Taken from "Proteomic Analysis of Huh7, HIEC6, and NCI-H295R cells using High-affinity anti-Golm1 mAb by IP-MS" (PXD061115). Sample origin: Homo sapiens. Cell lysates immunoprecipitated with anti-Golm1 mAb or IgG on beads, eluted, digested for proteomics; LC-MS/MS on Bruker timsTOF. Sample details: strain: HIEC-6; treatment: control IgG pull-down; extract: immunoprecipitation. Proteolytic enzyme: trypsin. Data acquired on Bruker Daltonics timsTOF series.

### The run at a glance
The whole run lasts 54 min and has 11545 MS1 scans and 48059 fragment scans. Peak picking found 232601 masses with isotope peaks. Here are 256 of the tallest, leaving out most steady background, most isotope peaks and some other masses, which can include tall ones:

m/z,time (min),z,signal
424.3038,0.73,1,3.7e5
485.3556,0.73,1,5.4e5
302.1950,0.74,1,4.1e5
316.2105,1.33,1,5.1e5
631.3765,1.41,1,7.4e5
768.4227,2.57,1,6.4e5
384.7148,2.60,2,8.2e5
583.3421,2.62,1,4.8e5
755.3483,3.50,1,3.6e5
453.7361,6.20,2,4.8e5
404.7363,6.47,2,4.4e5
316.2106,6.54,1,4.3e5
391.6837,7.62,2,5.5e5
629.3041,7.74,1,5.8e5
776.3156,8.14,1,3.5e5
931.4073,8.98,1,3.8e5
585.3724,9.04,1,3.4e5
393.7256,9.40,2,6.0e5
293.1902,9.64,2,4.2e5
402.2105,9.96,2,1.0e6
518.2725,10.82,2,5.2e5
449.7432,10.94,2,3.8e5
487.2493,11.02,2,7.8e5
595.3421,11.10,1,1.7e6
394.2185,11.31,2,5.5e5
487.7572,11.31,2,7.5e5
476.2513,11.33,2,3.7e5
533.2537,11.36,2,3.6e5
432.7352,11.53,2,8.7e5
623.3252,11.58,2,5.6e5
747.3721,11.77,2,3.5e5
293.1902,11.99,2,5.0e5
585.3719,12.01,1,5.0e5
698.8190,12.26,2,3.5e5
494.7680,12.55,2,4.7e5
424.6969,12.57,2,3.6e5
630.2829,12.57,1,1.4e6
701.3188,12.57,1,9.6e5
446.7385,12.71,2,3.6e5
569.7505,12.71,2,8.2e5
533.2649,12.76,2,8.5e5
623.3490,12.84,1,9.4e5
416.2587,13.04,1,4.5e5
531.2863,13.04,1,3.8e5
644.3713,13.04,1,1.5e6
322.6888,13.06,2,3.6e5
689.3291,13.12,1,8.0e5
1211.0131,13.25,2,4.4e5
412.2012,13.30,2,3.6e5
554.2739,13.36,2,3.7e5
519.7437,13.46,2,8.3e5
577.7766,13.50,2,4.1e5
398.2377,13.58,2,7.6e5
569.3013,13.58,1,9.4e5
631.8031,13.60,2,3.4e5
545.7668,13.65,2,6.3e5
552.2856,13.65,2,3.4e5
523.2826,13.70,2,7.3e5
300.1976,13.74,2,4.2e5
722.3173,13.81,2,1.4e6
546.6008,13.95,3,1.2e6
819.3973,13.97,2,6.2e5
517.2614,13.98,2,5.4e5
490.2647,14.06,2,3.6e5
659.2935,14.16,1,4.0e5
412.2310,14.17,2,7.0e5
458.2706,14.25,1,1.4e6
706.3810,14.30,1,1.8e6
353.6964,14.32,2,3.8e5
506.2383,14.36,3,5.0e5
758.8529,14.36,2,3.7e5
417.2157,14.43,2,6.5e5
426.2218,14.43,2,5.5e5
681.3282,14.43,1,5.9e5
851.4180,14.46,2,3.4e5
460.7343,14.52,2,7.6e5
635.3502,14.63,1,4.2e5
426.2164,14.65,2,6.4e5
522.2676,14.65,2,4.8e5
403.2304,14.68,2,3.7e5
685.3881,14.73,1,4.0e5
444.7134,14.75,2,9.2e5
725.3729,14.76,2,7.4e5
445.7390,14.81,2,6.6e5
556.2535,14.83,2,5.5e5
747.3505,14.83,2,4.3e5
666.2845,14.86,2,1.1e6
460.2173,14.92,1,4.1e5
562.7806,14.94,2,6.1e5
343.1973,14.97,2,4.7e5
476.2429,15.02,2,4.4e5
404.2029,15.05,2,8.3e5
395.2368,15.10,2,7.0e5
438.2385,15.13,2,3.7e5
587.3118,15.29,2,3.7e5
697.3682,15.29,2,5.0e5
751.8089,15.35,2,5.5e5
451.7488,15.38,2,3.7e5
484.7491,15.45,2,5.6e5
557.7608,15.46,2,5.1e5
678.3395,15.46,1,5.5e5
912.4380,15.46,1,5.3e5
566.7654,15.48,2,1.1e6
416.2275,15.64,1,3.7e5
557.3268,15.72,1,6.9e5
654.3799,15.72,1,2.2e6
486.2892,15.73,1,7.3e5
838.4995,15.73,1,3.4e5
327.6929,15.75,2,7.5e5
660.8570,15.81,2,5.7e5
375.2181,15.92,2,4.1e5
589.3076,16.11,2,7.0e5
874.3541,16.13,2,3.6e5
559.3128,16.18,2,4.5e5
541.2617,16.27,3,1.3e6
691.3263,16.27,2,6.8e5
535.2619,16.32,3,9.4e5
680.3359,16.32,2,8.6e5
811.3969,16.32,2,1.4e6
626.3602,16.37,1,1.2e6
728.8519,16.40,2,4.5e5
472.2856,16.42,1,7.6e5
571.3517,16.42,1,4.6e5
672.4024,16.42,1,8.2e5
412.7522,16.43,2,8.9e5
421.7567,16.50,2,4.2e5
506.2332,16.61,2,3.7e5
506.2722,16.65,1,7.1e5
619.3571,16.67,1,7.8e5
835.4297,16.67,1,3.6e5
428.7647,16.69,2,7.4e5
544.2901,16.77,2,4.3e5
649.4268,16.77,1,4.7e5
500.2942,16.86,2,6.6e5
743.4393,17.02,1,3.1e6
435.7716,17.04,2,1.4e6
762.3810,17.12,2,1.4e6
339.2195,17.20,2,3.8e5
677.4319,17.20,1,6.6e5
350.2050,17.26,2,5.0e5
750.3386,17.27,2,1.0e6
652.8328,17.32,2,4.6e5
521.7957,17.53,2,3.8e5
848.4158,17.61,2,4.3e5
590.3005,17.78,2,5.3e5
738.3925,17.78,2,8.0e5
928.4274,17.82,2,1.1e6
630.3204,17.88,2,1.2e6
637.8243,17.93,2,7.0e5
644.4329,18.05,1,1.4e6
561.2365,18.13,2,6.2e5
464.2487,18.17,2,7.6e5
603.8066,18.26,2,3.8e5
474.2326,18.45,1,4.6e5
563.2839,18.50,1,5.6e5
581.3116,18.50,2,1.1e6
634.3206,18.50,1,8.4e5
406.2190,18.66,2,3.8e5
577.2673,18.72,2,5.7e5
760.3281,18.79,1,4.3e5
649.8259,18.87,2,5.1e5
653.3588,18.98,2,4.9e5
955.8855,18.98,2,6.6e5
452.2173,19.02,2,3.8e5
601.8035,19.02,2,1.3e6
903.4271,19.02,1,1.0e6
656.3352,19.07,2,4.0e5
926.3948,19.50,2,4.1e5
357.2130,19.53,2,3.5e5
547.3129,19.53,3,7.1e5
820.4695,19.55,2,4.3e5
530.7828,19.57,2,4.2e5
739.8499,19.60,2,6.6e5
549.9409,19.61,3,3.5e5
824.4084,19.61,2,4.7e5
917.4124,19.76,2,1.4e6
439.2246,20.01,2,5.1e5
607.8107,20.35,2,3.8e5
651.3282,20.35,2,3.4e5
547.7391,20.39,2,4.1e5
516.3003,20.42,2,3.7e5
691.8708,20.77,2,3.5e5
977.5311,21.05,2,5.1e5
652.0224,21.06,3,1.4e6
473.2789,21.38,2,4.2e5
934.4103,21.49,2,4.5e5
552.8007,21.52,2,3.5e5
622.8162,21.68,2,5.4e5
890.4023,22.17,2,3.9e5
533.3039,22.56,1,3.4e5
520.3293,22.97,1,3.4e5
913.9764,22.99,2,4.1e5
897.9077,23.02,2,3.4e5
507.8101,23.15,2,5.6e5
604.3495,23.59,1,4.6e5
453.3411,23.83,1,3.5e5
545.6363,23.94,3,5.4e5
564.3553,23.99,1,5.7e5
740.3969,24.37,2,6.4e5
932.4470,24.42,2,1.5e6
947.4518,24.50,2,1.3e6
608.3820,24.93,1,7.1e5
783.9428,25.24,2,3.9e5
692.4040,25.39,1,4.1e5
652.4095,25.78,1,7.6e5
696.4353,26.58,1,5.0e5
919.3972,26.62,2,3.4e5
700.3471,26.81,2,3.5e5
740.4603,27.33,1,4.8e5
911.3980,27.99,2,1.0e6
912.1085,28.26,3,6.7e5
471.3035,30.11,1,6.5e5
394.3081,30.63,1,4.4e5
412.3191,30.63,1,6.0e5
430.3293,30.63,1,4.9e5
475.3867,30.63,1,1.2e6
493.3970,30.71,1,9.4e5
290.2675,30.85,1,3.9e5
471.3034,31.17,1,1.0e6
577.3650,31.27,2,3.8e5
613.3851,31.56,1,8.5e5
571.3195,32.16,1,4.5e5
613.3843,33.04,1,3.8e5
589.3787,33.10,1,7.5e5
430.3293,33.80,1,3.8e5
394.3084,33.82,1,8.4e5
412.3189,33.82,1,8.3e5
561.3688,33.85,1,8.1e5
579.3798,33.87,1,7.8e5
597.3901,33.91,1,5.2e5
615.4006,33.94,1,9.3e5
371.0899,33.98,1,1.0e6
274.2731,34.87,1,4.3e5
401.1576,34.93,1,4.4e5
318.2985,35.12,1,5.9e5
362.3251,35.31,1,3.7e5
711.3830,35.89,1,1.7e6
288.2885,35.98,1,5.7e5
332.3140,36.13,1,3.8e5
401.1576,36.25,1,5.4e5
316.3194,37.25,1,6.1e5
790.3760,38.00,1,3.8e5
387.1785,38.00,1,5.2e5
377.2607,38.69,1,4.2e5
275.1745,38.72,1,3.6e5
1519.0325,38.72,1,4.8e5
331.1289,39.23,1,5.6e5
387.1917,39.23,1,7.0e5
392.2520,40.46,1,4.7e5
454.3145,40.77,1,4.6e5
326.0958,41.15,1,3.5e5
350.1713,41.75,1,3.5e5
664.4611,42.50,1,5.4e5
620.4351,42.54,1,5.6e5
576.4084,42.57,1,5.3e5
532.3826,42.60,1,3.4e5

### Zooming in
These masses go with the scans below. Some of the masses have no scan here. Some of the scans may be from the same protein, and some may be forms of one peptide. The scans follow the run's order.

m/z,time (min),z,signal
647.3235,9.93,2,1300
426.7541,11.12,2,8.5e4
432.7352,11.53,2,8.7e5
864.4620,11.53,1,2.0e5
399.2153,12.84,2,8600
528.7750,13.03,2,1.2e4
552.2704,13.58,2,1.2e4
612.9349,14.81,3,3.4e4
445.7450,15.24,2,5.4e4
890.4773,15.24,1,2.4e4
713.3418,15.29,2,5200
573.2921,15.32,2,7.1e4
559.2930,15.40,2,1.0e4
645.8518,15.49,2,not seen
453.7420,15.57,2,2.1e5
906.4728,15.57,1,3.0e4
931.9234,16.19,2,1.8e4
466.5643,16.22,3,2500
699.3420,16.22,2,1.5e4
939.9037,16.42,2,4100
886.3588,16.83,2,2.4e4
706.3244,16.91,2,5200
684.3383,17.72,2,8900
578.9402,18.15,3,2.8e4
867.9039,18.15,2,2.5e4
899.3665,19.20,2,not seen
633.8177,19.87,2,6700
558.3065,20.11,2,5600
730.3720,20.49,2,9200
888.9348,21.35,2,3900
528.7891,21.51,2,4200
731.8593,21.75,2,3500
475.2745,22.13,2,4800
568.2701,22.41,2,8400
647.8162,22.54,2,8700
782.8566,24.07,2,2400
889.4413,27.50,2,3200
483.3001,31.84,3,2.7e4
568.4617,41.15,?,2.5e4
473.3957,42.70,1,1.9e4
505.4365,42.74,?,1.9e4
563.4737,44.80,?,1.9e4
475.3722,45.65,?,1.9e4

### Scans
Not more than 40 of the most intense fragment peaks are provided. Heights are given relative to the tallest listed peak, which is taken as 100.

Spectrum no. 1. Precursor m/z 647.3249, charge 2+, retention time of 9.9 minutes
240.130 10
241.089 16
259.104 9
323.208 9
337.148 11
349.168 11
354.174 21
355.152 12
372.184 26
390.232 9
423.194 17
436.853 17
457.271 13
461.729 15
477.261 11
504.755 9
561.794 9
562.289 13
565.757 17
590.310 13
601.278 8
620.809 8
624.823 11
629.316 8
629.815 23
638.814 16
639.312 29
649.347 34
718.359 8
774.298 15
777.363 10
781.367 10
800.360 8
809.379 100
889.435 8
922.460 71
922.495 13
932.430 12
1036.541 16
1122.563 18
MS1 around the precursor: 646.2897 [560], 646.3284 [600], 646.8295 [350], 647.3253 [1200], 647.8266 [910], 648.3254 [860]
Putative peptide: NGSLIC[Carbamidomethyl]TASKDK (firm)
Protein: Coronin-1C (CORO1C, Q9ULV4)
Interpreted peaks:
mz,ion
241.089,b3-H2O
259.104,b3
354.174,b4-H2O
355.152,b4-NH3
372.184,b4
390.232,y3
461.729,y8 2+
477.261,y4
561.794,y10 2+
565.757,b11-NH3 2+
590.310,y11 2+
638.814,precursor-NH3 2+
649.347,y6
800.360,b8-NH3
809.379,y7
922.460,y8
1122.563,y10

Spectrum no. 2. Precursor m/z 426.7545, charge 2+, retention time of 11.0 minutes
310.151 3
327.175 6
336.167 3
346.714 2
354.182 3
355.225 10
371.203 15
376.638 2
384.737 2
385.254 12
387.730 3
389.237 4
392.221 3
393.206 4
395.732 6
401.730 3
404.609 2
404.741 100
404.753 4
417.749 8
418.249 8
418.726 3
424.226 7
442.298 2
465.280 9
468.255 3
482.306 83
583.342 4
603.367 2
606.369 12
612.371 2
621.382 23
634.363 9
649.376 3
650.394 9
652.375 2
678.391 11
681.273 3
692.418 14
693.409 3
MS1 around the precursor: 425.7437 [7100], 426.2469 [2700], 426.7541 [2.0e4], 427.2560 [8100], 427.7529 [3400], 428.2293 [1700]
Putative peptide: [Acetyl]-TARPPLR (good)
Interpreted peaks:
mz,ion
346.714,y6-NH3 2+
355.225,y6 2+
371.203,b3
385.254,y3
417.749,precursor-H2O 2+
418.249,precursor-H2O 2+ M+1
465.280,y4-NH3
468.255,b4
482.306,y4
621.382,y5-NH3
650.394,a6
678.391,b6
692.418,y6-NH3

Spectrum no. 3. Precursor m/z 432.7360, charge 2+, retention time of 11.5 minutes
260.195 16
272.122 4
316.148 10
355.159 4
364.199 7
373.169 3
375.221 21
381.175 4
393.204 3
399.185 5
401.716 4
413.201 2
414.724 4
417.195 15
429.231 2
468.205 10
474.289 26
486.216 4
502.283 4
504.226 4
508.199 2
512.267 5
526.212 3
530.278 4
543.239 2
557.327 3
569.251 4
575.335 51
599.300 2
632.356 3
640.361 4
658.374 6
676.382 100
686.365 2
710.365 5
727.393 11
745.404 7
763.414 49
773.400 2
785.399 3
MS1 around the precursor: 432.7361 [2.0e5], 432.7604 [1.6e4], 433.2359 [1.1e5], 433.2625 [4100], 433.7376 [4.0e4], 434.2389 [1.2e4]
Putative peptide: TSTTVDLK (firm)
Interpreted peaks:
mz,ion
260.195,y2
272.122,b3-H2O
316.148,internal-TVD
373.169,b4-H2O
375.221,y3
417.195,internal-TTVD
429.231,internal-TVDL
474.289,y4
557.327,y5-H2O
575.335,y5
658.374,y6-H2O
676.382,y6
745.404,y7-H2O
763.414,y7

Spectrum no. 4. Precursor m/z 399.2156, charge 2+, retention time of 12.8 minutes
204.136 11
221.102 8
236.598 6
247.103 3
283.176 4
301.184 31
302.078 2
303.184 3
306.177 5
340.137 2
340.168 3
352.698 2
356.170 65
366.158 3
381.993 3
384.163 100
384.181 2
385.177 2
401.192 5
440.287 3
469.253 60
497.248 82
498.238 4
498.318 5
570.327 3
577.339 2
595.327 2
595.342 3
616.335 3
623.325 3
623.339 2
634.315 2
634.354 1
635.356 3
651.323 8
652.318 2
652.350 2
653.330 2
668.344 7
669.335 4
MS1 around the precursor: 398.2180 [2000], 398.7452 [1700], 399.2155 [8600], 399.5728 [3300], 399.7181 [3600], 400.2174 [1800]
Putative peptide: [Delta:H(2)C(2)]-HGYIPGK (good)
Protein: Coronin-1C (CORO1C, Q9ULV4)
Interpreted peaks:
mz,ion
204.136,y2
221.102,b2
283.176,y3-H2O
301.184,y3
356.170,a3
366.158,b3-H2O
384.163,b3
469.253,a4
497.248,b4
577.339,y5
623.325,a6
634.354,y6
651.323,b6

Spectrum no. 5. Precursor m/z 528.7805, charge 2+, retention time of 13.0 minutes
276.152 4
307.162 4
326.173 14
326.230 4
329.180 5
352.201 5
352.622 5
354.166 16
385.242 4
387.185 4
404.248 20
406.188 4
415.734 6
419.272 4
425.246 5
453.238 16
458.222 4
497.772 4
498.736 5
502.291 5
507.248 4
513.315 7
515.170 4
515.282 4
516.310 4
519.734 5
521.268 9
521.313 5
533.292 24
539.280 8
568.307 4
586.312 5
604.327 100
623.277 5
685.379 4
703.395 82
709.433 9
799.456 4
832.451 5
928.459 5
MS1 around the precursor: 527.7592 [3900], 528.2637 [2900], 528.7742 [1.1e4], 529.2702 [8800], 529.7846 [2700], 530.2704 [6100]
Putative peptide: [Gln->pyro-Glu]-QEIVAEKEK (firm)
Protein: Coronin-1C (CORO1C, Q9ULV4)
Interpreted peaks:
mz,ion
276.152,y2
326.173,a3
329.180,internal-AEK
352.201,y6 2+
354.166,b3
387.185,internal-EKE
404.248,y3
453.238,b4
458.222,internal-AEKE
507.248,b5-NH3
515.282,y4-H2O
533.292,y4
586.312,y5-H2O
604.327,y5
685.379,y6-H2O
703.395,y6
799.456,y7-NH3

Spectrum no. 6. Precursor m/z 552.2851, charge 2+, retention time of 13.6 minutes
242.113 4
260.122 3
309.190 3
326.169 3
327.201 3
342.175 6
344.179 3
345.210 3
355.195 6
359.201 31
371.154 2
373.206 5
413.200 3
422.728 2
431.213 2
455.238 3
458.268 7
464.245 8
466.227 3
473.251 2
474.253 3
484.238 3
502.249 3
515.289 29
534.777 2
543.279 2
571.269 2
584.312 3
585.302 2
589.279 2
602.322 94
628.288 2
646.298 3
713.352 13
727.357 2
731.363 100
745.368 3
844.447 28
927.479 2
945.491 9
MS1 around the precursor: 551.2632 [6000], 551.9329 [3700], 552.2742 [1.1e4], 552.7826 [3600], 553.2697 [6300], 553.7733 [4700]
Putative peptide: ASTLESGVPSR (firm)
Interpreted peaks:
mz,ion
242.113,b3-H2O
260.122,b3
326.169,internal-TLE-H2O
342.175,y3-NH3
344.179,internal-TLE
345.210,a4
355.195,b4-H2O
359.201,y3
373.206,b4
422.728,y8 2+
431.213,internal-STLE
458.268,y4
464.245,y9-H2O 2+
473.251,y9 2+
474.253,a5
484.238,b5-H2O
502.249,b5
515.289,y5
543.279,precursor-H2O 2+
571.269,b6-H2O
584.312,y6-H2O
589.279,b6
602.322,y6
628.288,b7-H2O
646.298,b7
713.352,y7-H2O
727.357,b8-H2O
731.363,y7
745.368,b8
844.447,y8
927.479,y9-H2O
945.491,y9

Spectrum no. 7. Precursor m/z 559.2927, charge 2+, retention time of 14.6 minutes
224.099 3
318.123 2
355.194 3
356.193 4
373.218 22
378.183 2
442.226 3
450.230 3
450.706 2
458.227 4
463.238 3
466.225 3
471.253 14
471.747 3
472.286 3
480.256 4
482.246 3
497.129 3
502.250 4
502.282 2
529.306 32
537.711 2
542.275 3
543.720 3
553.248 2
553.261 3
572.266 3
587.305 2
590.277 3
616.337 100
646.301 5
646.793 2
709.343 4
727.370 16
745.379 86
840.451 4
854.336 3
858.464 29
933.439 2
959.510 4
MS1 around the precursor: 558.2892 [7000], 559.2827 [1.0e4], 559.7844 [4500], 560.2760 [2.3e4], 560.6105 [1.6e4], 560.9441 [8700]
Relative to scan 6, this peptide measures about 14.02 Da heavier. Shared peaks include that scan's b5, b7 and b8. Shifted by that mass: scan 6's y3 to 373.218, y4 to 472.286, y5 to 529.306, y6 to 616.337, y8 to 858.464.
Putative peptide: ASTLESGVPSR[Methyl] (good)
Interpreted peaks:
mz,ion
355.194,b4-H2O
356.193,y3-NH3
373.218,y3
471.253,y9-H2O 2+
471.747,y9-NH3 2+
472.286,y4
480.256,y9 2+
502.250,b5
529.306,y5
616.337,y6
646.301,b7
745.379,b8
840.451,y8-H2O
858.464,y8
959.510,y9

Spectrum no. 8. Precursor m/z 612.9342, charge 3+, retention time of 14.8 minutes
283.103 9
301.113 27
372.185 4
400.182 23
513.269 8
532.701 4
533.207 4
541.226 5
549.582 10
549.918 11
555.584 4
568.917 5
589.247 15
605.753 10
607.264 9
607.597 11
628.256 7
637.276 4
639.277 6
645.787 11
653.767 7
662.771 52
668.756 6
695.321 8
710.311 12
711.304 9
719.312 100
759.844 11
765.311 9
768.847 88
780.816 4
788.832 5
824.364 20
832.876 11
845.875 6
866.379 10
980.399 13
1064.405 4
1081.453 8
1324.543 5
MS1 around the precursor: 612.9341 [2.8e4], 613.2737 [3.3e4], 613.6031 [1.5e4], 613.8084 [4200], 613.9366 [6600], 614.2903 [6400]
Putative peptide: DGQVINETSQHHDDLE (firm)
Protein: Vimentin (VIM, P08670)
Interpreted peaks:
mz,ion
283.103,b3-H2O
301.113,b3
372.185,a4
400.182,b4
513.269,b5
541.226,y9 2+
555.584,y14 3+
605.753,y10 2+
607.264,precursor-NH3 3+
607.597,precursor-NH3 3+ M+1
628.256,y5
653.767,y11-H2O 2+
662.771,y11 2+
710.311,y12-H2O 2+
719.312,y12 2+
759.844,y13-H2O 2+
765.311,y6
768.847,y13 2+
788.832,b14 2+
824.364,y14-NH3 2+
832.876,y14 2+
980.399,y8
1081.453,y9
1324.543,y11

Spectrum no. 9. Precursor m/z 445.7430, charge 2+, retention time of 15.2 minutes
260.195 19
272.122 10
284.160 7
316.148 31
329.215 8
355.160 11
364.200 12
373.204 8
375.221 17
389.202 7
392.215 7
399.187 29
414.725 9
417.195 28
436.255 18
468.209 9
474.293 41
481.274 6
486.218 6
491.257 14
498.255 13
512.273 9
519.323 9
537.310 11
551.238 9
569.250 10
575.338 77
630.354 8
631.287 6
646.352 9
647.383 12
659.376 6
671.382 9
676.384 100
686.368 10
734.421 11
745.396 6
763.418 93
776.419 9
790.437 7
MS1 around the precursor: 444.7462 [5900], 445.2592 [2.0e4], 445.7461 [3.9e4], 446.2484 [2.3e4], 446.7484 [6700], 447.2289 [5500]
Relative to scan 3, the neutral mass is about 26.01 Da heavier. Shared peaks include scan 3's y2, y3, y4, y5, y6 and y7.
Putative peptide: [Delta:H(2)C(2)]-TSTTVDLK (good)
Interpreted peaks:
mz,ion
260.195,y2
316.148,b3
373.204,y7-H2O 2+
375.221,y3
389.202,a4
399.187,b4-H2O
417.195,b4
474.293,y4
498.255,b5-H2O
575.338,y5
631.287,b6
676.384,y6
745.396,y7-H2O
763.418,y7

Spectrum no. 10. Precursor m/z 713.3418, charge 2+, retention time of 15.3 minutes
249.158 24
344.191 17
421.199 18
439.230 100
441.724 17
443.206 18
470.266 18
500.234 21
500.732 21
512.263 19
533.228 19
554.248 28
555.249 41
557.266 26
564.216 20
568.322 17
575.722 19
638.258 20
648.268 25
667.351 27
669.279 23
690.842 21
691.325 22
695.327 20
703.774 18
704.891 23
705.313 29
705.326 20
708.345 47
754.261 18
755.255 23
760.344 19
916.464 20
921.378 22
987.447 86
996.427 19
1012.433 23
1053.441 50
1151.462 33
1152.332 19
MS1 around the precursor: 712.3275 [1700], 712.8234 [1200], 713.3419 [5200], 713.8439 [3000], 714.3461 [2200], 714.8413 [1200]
Putative peptide: no confident match

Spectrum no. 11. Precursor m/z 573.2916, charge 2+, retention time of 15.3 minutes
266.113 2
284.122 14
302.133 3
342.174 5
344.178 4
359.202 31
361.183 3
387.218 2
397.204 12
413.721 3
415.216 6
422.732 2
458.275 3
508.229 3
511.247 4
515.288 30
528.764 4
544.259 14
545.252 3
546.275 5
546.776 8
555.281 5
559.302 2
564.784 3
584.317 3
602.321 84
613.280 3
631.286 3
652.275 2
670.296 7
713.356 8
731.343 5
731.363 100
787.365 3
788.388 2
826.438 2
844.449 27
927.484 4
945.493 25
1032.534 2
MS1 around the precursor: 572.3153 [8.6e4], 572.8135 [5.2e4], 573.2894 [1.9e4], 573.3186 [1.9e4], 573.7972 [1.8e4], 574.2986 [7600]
Relative to scan 6, this peptide measures about 42.01 Da heavier. Recurring here: that scan's y3, y4, y5, y6, y7, y8, y8 2+ and y9. Moved by the same mass: scan 6's b3 to 302.133, b4 to 415.216, b5 to 544.259, b6 to 631.286.
Putative peptide: [Acetyl]-ASTLESGVPSR (good)
Interpreted peaks:
mz,ion
284.122,b3-H2O
302.133,b3
342.174,y3-NH3
344.178,internal-TLE
359.202,y3
397.204,b4-H2O
413.721,y8-H2O 2+
415.216,b4
422.732,y8 2+
458.275,y4
515.288,y5
544.259,b5
564.784,precursor-NH3 2+
584.317,y6-H2O
602.321,y6
613.280,b6-H2O
631.286,b6
670.296,b7-H2O
713.356,y7-H2O
731.363,y7
826.438,y8-H2O
844.449,y8
927.484,y9-H2O
945.493,y9
1032.534,y10

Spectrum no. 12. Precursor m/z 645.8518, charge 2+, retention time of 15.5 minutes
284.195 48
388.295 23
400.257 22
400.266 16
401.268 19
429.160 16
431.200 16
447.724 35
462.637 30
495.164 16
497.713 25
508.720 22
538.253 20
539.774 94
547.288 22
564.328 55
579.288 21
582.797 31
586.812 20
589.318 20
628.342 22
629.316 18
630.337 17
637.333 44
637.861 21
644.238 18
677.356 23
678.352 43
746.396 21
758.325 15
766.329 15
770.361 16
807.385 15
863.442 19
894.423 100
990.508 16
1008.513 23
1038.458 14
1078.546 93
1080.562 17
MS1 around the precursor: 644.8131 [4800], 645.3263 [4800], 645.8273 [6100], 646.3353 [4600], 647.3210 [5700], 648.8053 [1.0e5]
Putative peptide: IVAISEDYPRK (firm)
Protein: Desmoglein-2 (DSG2, Q14126)
Interpreted peaks:
mz,ion
284.195,b3
400.266,y3
447.724,y7 2+
539.774,y9 2+
589.318,y10 2+
637.333,precursor-NH3 2+
678.352,y5
807.385,y6
894.423,y7
990.508,y8-NH3
1078.546,y9

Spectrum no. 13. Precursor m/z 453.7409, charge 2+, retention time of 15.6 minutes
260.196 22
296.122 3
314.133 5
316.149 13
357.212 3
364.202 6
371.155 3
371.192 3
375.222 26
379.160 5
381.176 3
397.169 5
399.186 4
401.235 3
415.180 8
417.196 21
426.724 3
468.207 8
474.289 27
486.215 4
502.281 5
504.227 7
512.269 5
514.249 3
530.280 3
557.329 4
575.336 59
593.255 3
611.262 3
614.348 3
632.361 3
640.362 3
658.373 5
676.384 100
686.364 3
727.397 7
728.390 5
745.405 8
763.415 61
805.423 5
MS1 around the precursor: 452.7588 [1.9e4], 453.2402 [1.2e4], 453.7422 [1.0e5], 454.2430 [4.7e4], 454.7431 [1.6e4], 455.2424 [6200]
Compared with scan 3, this peptide measures about 42.01 Da heavier. Shared peaks include that scan's y2, y3, y4, y5, y6 and y7.
Putative peptide: [Acetyl]-TSTTVDLK (good)
Interpreted peaks:
mz,ion
260.196,y2
314.133,b3-H2O
316.149,internal-TVD
357.212,y3-H2O
375.222,y3
415.180,b4-H2O
417.196,internal-TTVD
474.289,y4
514.249,b5-H2O
557.329,y5-H2O
575.336,y5
658.373,y6-H2O
676.384,y6
745.405,y7-H2O
763.415,y7

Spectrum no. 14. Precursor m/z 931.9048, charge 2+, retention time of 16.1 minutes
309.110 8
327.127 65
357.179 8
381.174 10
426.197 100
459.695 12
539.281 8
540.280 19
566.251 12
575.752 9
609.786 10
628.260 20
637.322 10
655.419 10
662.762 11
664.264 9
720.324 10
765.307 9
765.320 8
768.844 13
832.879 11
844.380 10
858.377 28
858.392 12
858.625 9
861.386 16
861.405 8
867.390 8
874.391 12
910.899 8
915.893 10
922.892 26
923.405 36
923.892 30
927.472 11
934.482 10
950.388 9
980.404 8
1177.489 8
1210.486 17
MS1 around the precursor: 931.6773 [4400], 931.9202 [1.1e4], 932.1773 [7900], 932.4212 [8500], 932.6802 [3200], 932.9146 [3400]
Relative to scan 8, the neutral mass is about 26.01 Da heavier. Shared peaks include that scan's y5, y6, y8, y11 2+, y13 2+ and y14 2+. Shifted by that mass: scan 8's b3 to 327.127, b4 to 426.197, b5 to 539.281.
Putative peptide: [Delta:H(2)C(2)]-DGQVINETSQHHDDLE (good)
Protein: Vimentin (VIM, P08670)
Interpreted peaks:
mz,ion
327.127,b3
426.197,b4
539.281,b5
628.260,y5
662.762,y11 2+
765.320,y6
768.844,y13 2+
832.879,y14 2+
858.392,b15 2+
861.386,y15 2+
922.892,precursor-H2O 2+
923.405,precursor-NH3 2+
980.404,y8
1210.486,y10

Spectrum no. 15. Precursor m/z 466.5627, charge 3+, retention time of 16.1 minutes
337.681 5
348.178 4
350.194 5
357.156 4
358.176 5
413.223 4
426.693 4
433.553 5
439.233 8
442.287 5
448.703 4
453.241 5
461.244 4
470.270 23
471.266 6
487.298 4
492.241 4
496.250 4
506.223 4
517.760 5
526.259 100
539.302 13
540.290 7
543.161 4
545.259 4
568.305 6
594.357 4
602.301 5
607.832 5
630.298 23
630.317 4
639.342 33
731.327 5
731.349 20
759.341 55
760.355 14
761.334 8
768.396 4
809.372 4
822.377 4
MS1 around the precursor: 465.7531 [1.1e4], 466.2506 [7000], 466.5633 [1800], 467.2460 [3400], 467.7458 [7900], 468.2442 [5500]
Putative peptide: ARLEC[Carbamidomethyl]EISTYR (firm)
Interpreted peaks:
mz,ion
453.241,b4-NH3
470.270,b4
526.259,y4
602.301,a5
630.298,b5
639.342,y5
731.349,a6
759.341,b6

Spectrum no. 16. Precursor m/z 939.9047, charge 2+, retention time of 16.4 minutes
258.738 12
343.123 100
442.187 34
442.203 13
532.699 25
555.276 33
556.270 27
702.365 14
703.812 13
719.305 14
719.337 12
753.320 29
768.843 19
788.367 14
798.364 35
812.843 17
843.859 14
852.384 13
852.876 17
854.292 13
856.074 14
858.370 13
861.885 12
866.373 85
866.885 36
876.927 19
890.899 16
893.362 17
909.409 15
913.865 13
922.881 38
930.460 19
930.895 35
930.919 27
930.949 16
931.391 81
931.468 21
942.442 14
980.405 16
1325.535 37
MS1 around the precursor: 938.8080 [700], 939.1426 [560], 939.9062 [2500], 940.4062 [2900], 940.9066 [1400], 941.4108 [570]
Putative peptide: [Acetyl]-DGQVINETSQHHDDLE (speculative)
Protein: Vimentin (VIM, P08670), if the peptide is right
Interpreted peaks:
mz,ion
343.123,b3
442.187,b4
555.276,b5
719.305,y12 2+
768.843,y13 2+
798.364,b7
852.384,y15-H2O 2+
852.876,y15-NH3 2+
866.373,b15 2+
893.362,y7
930.895,precursor-H2O 2+
931.391,precursor-NH3 2+
980.405,y8

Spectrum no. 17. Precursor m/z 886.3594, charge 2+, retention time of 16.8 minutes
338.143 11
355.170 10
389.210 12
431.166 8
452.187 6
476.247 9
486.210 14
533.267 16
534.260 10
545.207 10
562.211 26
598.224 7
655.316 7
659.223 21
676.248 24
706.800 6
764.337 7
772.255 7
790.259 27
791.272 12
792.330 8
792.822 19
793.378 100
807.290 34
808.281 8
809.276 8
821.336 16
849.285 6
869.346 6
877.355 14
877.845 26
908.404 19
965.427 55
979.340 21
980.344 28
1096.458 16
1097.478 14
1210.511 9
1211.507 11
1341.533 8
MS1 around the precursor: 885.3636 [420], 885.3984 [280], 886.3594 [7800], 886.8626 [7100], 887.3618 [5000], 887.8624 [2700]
Putative peptide: MGGGGAMNMGDPYGSGGQK (firm)
Protein: Splicing factor, proline- and glutamine-rich (SFPQ, P23246)
Interpreted peaks:
mz,ion
389.210,y4
431.166,b6
476.247,y5
533.267,y6
562.211,b7
659.223,b8-NH3
676.248,b8
706.800,y14 2+
790.259,b9-NH3
792.330,y17 2+
793.378,y8
807.290,b9
877.355,precursor-H2O 2+
877.845,precursor-NH3 2+
908.404,y9
965.427,y10
979.340,b11
1096.458,y11
1210.511,y12
1211.507,y12 M+1
1341.533,y13

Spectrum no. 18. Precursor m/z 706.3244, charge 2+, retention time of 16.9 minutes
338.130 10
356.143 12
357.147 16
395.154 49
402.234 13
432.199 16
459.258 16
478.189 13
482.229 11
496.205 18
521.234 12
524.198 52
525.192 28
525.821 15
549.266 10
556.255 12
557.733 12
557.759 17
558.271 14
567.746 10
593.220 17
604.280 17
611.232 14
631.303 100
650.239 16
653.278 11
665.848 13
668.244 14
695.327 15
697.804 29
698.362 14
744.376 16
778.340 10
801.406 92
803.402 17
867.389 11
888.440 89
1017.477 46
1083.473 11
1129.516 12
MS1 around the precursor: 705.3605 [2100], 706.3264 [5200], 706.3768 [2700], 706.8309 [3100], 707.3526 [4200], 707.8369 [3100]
Putative peptide: [Gln->pyro-Glu]-QGPEESGLGDGTGPK (good)
Protein: Unconventional myosin-XVIIIa (MYO18A, Q92614)
Interpreted peaks:
mz,ion
356.143,internal-PEE
395.154,b4
402.234,y4
459.258,y5
496.205,a5
524.198,b5
593.220,b6-H2O
611.232,b6
631.303,y7
650.239,b7-H2O
668.244,b7
697.804,precursor-NH3 2+
744.376,y8
801.406,y9
888.440,y10
1017.477,y11
1129.516,y12-NH3

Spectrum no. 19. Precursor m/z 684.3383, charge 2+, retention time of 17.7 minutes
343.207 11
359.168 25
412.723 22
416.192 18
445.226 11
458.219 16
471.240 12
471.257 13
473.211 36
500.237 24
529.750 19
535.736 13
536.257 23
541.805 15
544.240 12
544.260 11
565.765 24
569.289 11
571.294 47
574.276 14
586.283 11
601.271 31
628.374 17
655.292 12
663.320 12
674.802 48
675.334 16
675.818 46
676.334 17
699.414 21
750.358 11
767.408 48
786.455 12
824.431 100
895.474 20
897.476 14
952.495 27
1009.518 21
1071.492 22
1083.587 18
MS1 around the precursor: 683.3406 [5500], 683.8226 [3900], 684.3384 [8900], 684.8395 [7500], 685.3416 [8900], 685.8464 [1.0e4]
Putative peptide: [Delta:H(2)C(2)]-FGQGGAGPVGGQGPR (good)
Protein: Splicing factor, proline- and glutamine-rich (SFPQ, P23246)
Interpreted peaks:
mz,ion
359.168,b3
412.723,y9 2+
416.192,b4
473.211,b5
544.260,b6
569.289,y13 2+
571.294,y6
601.271,b7
675.334,precursor-H2O 2+
675.818,precursor-NH3 2+
767.408,y8
824.431,y9
895.474,y10
952.495,y11
1009.518,y12

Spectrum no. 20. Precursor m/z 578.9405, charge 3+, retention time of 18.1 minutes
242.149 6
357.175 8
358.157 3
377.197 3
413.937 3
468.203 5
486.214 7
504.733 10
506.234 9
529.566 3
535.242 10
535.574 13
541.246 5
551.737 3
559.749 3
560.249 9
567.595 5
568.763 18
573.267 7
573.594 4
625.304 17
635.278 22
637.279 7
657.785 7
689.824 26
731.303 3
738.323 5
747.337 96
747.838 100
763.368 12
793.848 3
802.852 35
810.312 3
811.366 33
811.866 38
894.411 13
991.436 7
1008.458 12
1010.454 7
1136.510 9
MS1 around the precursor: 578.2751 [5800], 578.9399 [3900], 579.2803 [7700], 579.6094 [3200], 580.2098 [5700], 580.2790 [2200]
Putative peptide: LQDEIQNMKEEMAR (firm)
Protein: Vimentin (VIM, P08670)
Interpreted peaks:
mz,ion
242.149,b2
357.175,b3
358.157,internal-DEI
377.197,y3
468.203,b4-H2O
486.214,b4
504.733,y8 2+
506.234,y4
541.246,y13 3+
559.749,y9-H2O 2+
560.249,y9-NH3 2+
568.763,y9 2+
573.267,precursor-NH3 3+
625.304,y10 2+
635.278,y5
689.824,y11 2+
738.323,y12-H2O 2+
747.337,y12 2+
747.838,y12 2+ M+1
763.368,y6
802.852,y13-NH3 2+
811.366,y13 2+
811.866,y13 2+ M+1
894.411,y7
991.436,y8-NH3
1008.458,y8
1136.510,y9

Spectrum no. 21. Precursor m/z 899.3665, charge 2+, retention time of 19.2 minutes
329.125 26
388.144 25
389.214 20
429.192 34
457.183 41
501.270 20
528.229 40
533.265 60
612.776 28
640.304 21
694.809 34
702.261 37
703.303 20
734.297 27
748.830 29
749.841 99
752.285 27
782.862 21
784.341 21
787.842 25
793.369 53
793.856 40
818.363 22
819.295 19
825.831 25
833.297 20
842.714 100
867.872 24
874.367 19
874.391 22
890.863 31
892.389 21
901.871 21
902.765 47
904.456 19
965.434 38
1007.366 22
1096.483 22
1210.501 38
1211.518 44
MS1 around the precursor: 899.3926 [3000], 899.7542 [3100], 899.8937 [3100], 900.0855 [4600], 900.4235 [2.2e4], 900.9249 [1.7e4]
Putative peptide: [Delta:H(2)C(2)]-MGGGGAMNMGDPYGSGGQK (tentative)
Protein: Splicing factor, proline- and glutamine-rich (SFPQ, P23246), if the peptide is right
Interpreted peaks:
mz,ion
329.125,b4
389.214,y4
457.183,b6
533.265,y6
702.261,b8
793.369,y8
833.297,b9
890.863,precursor-NH3 2+
965.434,y10
1096.483,y11
1210.501,y12

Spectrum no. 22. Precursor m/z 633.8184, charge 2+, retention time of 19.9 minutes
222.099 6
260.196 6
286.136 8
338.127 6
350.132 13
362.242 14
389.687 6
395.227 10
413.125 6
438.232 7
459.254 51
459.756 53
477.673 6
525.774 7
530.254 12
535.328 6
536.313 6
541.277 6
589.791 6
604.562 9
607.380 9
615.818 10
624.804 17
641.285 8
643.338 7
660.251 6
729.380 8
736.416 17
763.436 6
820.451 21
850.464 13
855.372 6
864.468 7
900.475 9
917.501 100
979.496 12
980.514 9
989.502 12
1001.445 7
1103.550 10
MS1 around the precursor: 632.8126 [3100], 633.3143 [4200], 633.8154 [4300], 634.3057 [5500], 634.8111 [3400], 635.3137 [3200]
Putative peptide: YGEPGE[Methyl]VFINK (speculative)
Protein: Splicing factor, proline- and glutamine-rich (SFPQ, P23246), if the peptide is right
Interpreted peaks:
mz,ion
350.132,b3
459.254,y8 2+
459.756,y8 2+ M+1
763.436,y6
820.451,y7
900.475,y8-NH3
917.501,y8

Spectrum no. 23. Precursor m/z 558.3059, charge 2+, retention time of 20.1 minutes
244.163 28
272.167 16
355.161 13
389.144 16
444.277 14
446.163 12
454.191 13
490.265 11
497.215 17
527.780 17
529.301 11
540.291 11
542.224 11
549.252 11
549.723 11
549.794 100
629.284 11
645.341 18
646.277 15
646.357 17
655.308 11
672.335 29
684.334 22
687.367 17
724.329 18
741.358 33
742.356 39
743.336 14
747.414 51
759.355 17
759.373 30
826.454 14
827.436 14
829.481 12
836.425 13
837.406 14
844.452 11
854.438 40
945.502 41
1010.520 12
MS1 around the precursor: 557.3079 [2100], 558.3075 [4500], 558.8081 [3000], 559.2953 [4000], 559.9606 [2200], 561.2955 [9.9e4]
Putative peptide: [Acetyl]-KC[Carbamidomethyl]DLISIPK (good)
Protein: Coronin-1C (CORO1C, Q9ULV4)
Interpreted peaks:
mz,ion
244.163,y2
389.144,internal-C[Carbamidomethyl]DL
444.277,y4
446.163,b3
542.224,b4-NH3
549.794,precursor-NH3 2+
655.308,b5-NH3
672.335,b5
741.358,b6-H2O
759.373,b6
854.438,b7-H2O
945.502,y8

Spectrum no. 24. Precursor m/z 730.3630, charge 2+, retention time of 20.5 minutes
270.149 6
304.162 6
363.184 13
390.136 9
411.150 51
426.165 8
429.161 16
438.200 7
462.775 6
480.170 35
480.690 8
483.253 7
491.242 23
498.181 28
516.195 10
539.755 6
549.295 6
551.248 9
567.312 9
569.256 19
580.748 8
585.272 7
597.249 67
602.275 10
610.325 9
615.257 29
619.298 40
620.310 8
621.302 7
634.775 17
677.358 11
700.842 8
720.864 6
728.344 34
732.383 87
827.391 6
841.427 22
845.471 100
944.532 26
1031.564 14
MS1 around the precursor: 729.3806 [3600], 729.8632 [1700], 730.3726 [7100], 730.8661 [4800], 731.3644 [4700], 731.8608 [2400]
Putative peptide: [Gln->pyro-Glu]-QESTSVLLQQSEK (firm)
Protein: Desmoglein-2 (DSG2, Q14126)
Interpreted peaks:
mz,ion
363.184,y3
411.150,b4-H2O
429.161,b4
491.242,y4
498.181,b5-H2O
516.195,b5
597.249,b6-H2O
602.275,y5-NH3
610.325,y11 2+
615.257,b6
619.298,y5
728.344,b7
732.383,y6
841.427,b8
845.471,y7
944.532,y8
1031.564,y9

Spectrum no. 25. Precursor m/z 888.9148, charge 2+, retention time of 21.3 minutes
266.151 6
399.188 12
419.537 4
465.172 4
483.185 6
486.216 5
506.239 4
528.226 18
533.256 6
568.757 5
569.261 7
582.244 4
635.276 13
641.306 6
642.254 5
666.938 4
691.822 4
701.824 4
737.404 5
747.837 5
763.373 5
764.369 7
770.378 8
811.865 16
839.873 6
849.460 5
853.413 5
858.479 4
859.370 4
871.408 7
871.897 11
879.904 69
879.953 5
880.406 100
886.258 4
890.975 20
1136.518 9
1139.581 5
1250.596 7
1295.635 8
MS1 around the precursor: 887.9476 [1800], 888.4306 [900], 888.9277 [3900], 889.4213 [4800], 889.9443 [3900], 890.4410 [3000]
Putative peptide: [Acetyl]-LQDEIQNMKEEMAR (tentative)
Protein: Vimentin (VIM, P08670), if the peptide is right
Interpreted peaks:
mz,ion
266.151,b2-H2O
399.188,b3
486.216,internal-QDEI
506.239,y4
528.226,b4
568.757,y9 2+
569.261,y9 2+ M+1
635.276,y5
641.306,b5
691.822,b11-H2O 2+
763.373,y6
879.904,precursor-H2O 2+
880.406,precursor-NH3 2+
1136.518,y9

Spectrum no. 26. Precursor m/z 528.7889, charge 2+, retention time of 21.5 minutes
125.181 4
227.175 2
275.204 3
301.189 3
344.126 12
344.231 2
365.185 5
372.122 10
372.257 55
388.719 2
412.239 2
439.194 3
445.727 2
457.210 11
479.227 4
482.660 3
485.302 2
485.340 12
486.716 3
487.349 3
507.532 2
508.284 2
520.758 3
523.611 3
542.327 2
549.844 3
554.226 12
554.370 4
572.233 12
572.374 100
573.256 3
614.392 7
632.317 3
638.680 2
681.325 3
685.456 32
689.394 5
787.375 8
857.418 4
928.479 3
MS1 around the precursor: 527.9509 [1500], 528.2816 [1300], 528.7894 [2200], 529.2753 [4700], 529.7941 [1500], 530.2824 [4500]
Putative peptide: C[Pyro-carbamidomethyl]DLISIPKK (fair)
Protein: Coronin-1C (CORO1C, Q9ULV4), if the peptide is right
Interpreted peaks:
mz,ion
227.175,internal-LI
275.204,y2
344.126,a3
372.122,b3
372.257,y3
485.340,y4
554.226,b5-H2O
572.233,b5
572.374,y5
685.456,y6

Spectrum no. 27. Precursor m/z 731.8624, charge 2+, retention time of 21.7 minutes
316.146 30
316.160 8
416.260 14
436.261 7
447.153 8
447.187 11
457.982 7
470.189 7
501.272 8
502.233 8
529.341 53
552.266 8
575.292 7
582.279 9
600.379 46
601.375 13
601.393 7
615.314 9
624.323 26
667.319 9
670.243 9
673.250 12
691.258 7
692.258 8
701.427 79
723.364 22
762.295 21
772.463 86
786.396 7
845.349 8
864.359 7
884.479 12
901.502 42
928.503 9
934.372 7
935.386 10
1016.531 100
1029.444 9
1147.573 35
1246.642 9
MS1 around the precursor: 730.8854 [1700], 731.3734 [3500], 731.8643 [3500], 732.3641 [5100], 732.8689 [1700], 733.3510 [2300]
Putative peptide: no confident match
A peptide near this m/z would explain some peaks: SQVMDEATALQLR/2 at m/z 731.37, with y3 416.260, y5 600.379, y6 701.427, y7 772.463, y9 1016.531, y10 1147.573, y11 1246.642

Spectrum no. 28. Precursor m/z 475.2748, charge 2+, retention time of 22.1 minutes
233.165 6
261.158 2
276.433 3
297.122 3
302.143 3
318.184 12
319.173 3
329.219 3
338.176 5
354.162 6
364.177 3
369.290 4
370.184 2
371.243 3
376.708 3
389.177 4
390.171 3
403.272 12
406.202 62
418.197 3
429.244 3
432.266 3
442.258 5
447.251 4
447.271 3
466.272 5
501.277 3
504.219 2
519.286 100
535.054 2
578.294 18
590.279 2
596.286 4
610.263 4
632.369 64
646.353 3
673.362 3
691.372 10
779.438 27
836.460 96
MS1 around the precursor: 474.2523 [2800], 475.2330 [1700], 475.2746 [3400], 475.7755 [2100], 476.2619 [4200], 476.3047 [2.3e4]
Putative peptide: unassigned

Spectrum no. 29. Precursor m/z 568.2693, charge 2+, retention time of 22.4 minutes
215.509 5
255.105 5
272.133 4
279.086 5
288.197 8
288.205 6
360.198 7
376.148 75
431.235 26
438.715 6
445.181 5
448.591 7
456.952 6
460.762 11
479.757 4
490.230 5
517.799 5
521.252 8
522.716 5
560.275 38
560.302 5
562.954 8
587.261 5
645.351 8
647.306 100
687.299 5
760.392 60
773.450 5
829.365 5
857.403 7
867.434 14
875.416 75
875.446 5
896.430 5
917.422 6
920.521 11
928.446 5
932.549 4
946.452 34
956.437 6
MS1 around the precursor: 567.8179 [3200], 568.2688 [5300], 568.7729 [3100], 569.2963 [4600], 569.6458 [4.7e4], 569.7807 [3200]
Putative peptide: [Acetyl]-FADLSEAANR (good)
Protein: Vimentin (VIM, P08670)
Interpreted peaks:
mz,ion
272.133,y2-NH3
360.198,y3
376.148,b3
431.235,y4
560.275,y5
647.306,y6
687.299,b6-H2O
760.392,y7
829.365,b8-H2O
857.403,y8-H2O
875.416,y8
928.446,y9-H2O
946.452,y9

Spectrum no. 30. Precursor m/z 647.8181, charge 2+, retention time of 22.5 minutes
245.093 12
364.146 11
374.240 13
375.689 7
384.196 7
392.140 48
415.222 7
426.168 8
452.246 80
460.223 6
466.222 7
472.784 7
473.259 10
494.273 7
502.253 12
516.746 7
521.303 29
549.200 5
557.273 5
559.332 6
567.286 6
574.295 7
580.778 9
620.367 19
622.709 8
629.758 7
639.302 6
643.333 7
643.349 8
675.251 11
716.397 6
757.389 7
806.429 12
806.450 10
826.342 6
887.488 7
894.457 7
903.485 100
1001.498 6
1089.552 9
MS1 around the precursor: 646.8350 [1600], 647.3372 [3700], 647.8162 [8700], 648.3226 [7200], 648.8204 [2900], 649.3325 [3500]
Putative peptide: [Acetyl]-YGEPGEVFINK (good)
Protein: Splicing factor, proline- and glutamine-rich (SFPQ, P23246)
Interpreted peaks:
mz,ion
245.093,b2-H2O
364.146,a3
374.240,y3
392.140,b3
452.246,y8 2+
521.303,y4
620.367,y5
639.302,precursor-NH3 2+
675.251,b6
806.450,y7
903.485,y8
1089.552,y10

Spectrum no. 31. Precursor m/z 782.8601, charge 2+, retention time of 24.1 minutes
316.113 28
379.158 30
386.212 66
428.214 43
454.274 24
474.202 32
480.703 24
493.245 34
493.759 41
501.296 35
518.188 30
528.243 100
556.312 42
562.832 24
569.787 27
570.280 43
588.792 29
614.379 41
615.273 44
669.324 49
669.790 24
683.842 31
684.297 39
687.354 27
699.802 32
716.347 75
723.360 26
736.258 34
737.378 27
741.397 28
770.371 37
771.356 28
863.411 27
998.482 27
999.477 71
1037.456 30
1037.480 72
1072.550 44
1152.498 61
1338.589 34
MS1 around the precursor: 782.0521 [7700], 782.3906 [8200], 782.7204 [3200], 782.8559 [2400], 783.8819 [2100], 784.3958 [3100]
Putative peptide: [Delta:H(2)C(2)]-VTWDSSFC[Carbamidomethyl]AVNPR (good)
Protein: Coronin-1C (CORO1C, Q9ULV4)
Interpreted peaks:
mz,ion
386.212,y3
528.243,b4
556.312,y5
615.273,b5
669.790,y11 2+
684.297,b6-H2O
716.347,y6
863.411,y7
1037.480,y9
1152.498,y10
1338.589,y11

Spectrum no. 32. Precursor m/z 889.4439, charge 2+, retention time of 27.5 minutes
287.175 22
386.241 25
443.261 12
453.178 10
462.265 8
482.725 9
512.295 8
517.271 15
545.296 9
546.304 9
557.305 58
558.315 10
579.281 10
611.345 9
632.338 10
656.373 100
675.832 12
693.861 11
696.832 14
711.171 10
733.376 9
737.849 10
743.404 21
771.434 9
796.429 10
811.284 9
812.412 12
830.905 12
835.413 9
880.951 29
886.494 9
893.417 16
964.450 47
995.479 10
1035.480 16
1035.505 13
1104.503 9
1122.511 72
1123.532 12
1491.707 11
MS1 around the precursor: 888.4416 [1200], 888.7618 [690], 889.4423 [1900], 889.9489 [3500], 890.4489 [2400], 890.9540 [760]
Putative peptide: [Delta:H(2)C(2)]-IFVGNVSAAC[Carbamidomethyl]TSQELR (good)
Protein: RNA-binding protein 14 (RBM14, Q96PK6)
Interpreted peaks:
mz,ion
287.175,b2
386.241,b3
443.261,b4
482.725,y8 2+
545.296,y4
557.305,b5
632.338,y5
656.373,b6
696.832,y13 2+
733.376,y6
737.849,y14-NH3 2+
743.404,b7
796.429,b8-H2O
893.417,y7
964.450,y8
1035.480,y9
1104.503,y10-H2O
1122.511,y10
1491.707,y14

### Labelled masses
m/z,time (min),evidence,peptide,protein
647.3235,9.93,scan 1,NGSLIC[Carbamidomethyl]TASKDK,CORO1C
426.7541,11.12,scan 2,[Acetyl]-TARPPLR,-
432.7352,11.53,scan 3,TSTTVDLK,-
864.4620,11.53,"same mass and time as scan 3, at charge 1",TSTTVDLK,-
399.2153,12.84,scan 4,[Delta:H(2)C(2)]-HGYIPGK,CORO1C
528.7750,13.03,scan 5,[Gln->pyro-Glu]-QEIVAEKEK,CORO1C
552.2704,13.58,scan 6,ASTLESGVPSR,-
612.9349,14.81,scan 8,DGQVINETSQHHDDLE,VIM
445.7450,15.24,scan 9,[Delta:H(2)C(2)]-TSTTVDLK,-
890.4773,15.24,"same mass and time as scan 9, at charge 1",[Delta:H(2)C(2)]-TSTTVDLK,-
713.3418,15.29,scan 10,unknown,-
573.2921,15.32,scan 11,[Acetyl]-ASTLESGVPSR,-
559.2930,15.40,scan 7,ASTLESGVPSR[Methyl],-
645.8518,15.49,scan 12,IVAISEDYPRK,DSG2
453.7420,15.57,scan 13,[Acetyl]-TSTTVDLK,-
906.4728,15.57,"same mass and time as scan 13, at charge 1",[Acetyl]-TSTTVDLK,-
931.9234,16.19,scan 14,[Delta:H(2)C(2)]-DGQVINETSQHHDDLE,VIM
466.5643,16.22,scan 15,ARLEC[Carbamidomethyl]EISTYR,-
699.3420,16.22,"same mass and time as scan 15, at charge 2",ARLEC[Carbamidomethyl]EISTYR,-
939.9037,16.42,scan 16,[Acetyl]-DGQVINETSQHHDDLE (only a guess),"VIM, if the peptide is right"
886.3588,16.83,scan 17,MGGGGAMNMGDPYGSGGQK,SFPQ
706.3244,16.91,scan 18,[Gln->pyro-Glu]-QGPEESGLGDGTGPK,MYO18A
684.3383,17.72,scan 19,[Delta:H(2)C(2)]-FGQGGAGPVGGQGPR,SFPQ
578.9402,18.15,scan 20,LQDEIQNMKEEMAR,VIM
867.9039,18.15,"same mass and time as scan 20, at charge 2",LQDEIQNMKEEMAR,VIM
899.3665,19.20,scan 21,[Delta:H(2)C(2)]-MGGGGAMNMGDPYGSGGQK (only a guess),"SFPQ, if the peptide is right"
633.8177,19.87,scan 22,YGEPGE[Methyl]VFINK (only a guess),"SFPQ, if the peptide is right"
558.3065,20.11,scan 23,[Acetyl]-KC[Carbamidomethyl]DLISIPK,CORO1C
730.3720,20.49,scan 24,[Gln->pyro-Glu]-QESTSVLLQQSEK,DSG2
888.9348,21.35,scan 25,[Acetyl]-LQDEIQNMKEEMAR (only a guess),"VIM, if the peptide is right"
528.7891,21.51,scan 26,C[Pyro-carbamidomethyl]DLISIPKK (uncertain),"CORO1C, if the peptide is right"
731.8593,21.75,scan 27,unknown,-
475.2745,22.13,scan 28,unknown,-
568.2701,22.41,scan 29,[Acetyl]-FADLSEAANR,VIM
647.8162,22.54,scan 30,[Acetyl]-YGEPGEVFINK,SFPQ
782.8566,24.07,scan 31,[Delta:H(2)C(2)]-VTWDSSFC[Carbamidomethyl]AVNPR,CORO1C
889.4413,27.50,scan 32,[Delta:H(2)C(2)]-IFVGNVSAAC[Carbamidomethyl]TSQELR,RBM14
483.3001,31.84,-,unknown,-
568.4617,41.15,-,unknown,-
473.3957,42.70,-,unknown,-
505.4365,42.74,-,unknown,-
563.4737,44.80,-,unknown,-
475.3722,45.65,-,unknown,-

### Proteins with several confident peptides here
- Scans 1, 4, 5, 23 and 31: 5 peptides of Coronin-1C (CORO1C, Q9ULV4). These scans cover residues 32-44, 185-196, 206-214, 392-398 and 419-427 of its 474 residues. Scan 26 may belong here too.
- Scans 8, 14, 20 and 29: 3 peptides of Vimentin (VIM, P08670). These scans cover residues 295-304, 365-378 and 451-466 of its 466 residues. Scans 16 and 25 may belong here too.
- Scans 12 and 24: 2 peptides of Desmoglein-2 (DSG2, Q14126). These scans cover residues 469-479 and 549-561 of its 1118 residues.
- Scans 17, 19 and 30: 3 peptides of Splicing factor, proline- and glutamine-rich (SFPQ, P23246). These scans cover residues 320-330, 612-630 and 667-681 of its 707 residues. Scans 21 and 22 may belong here too.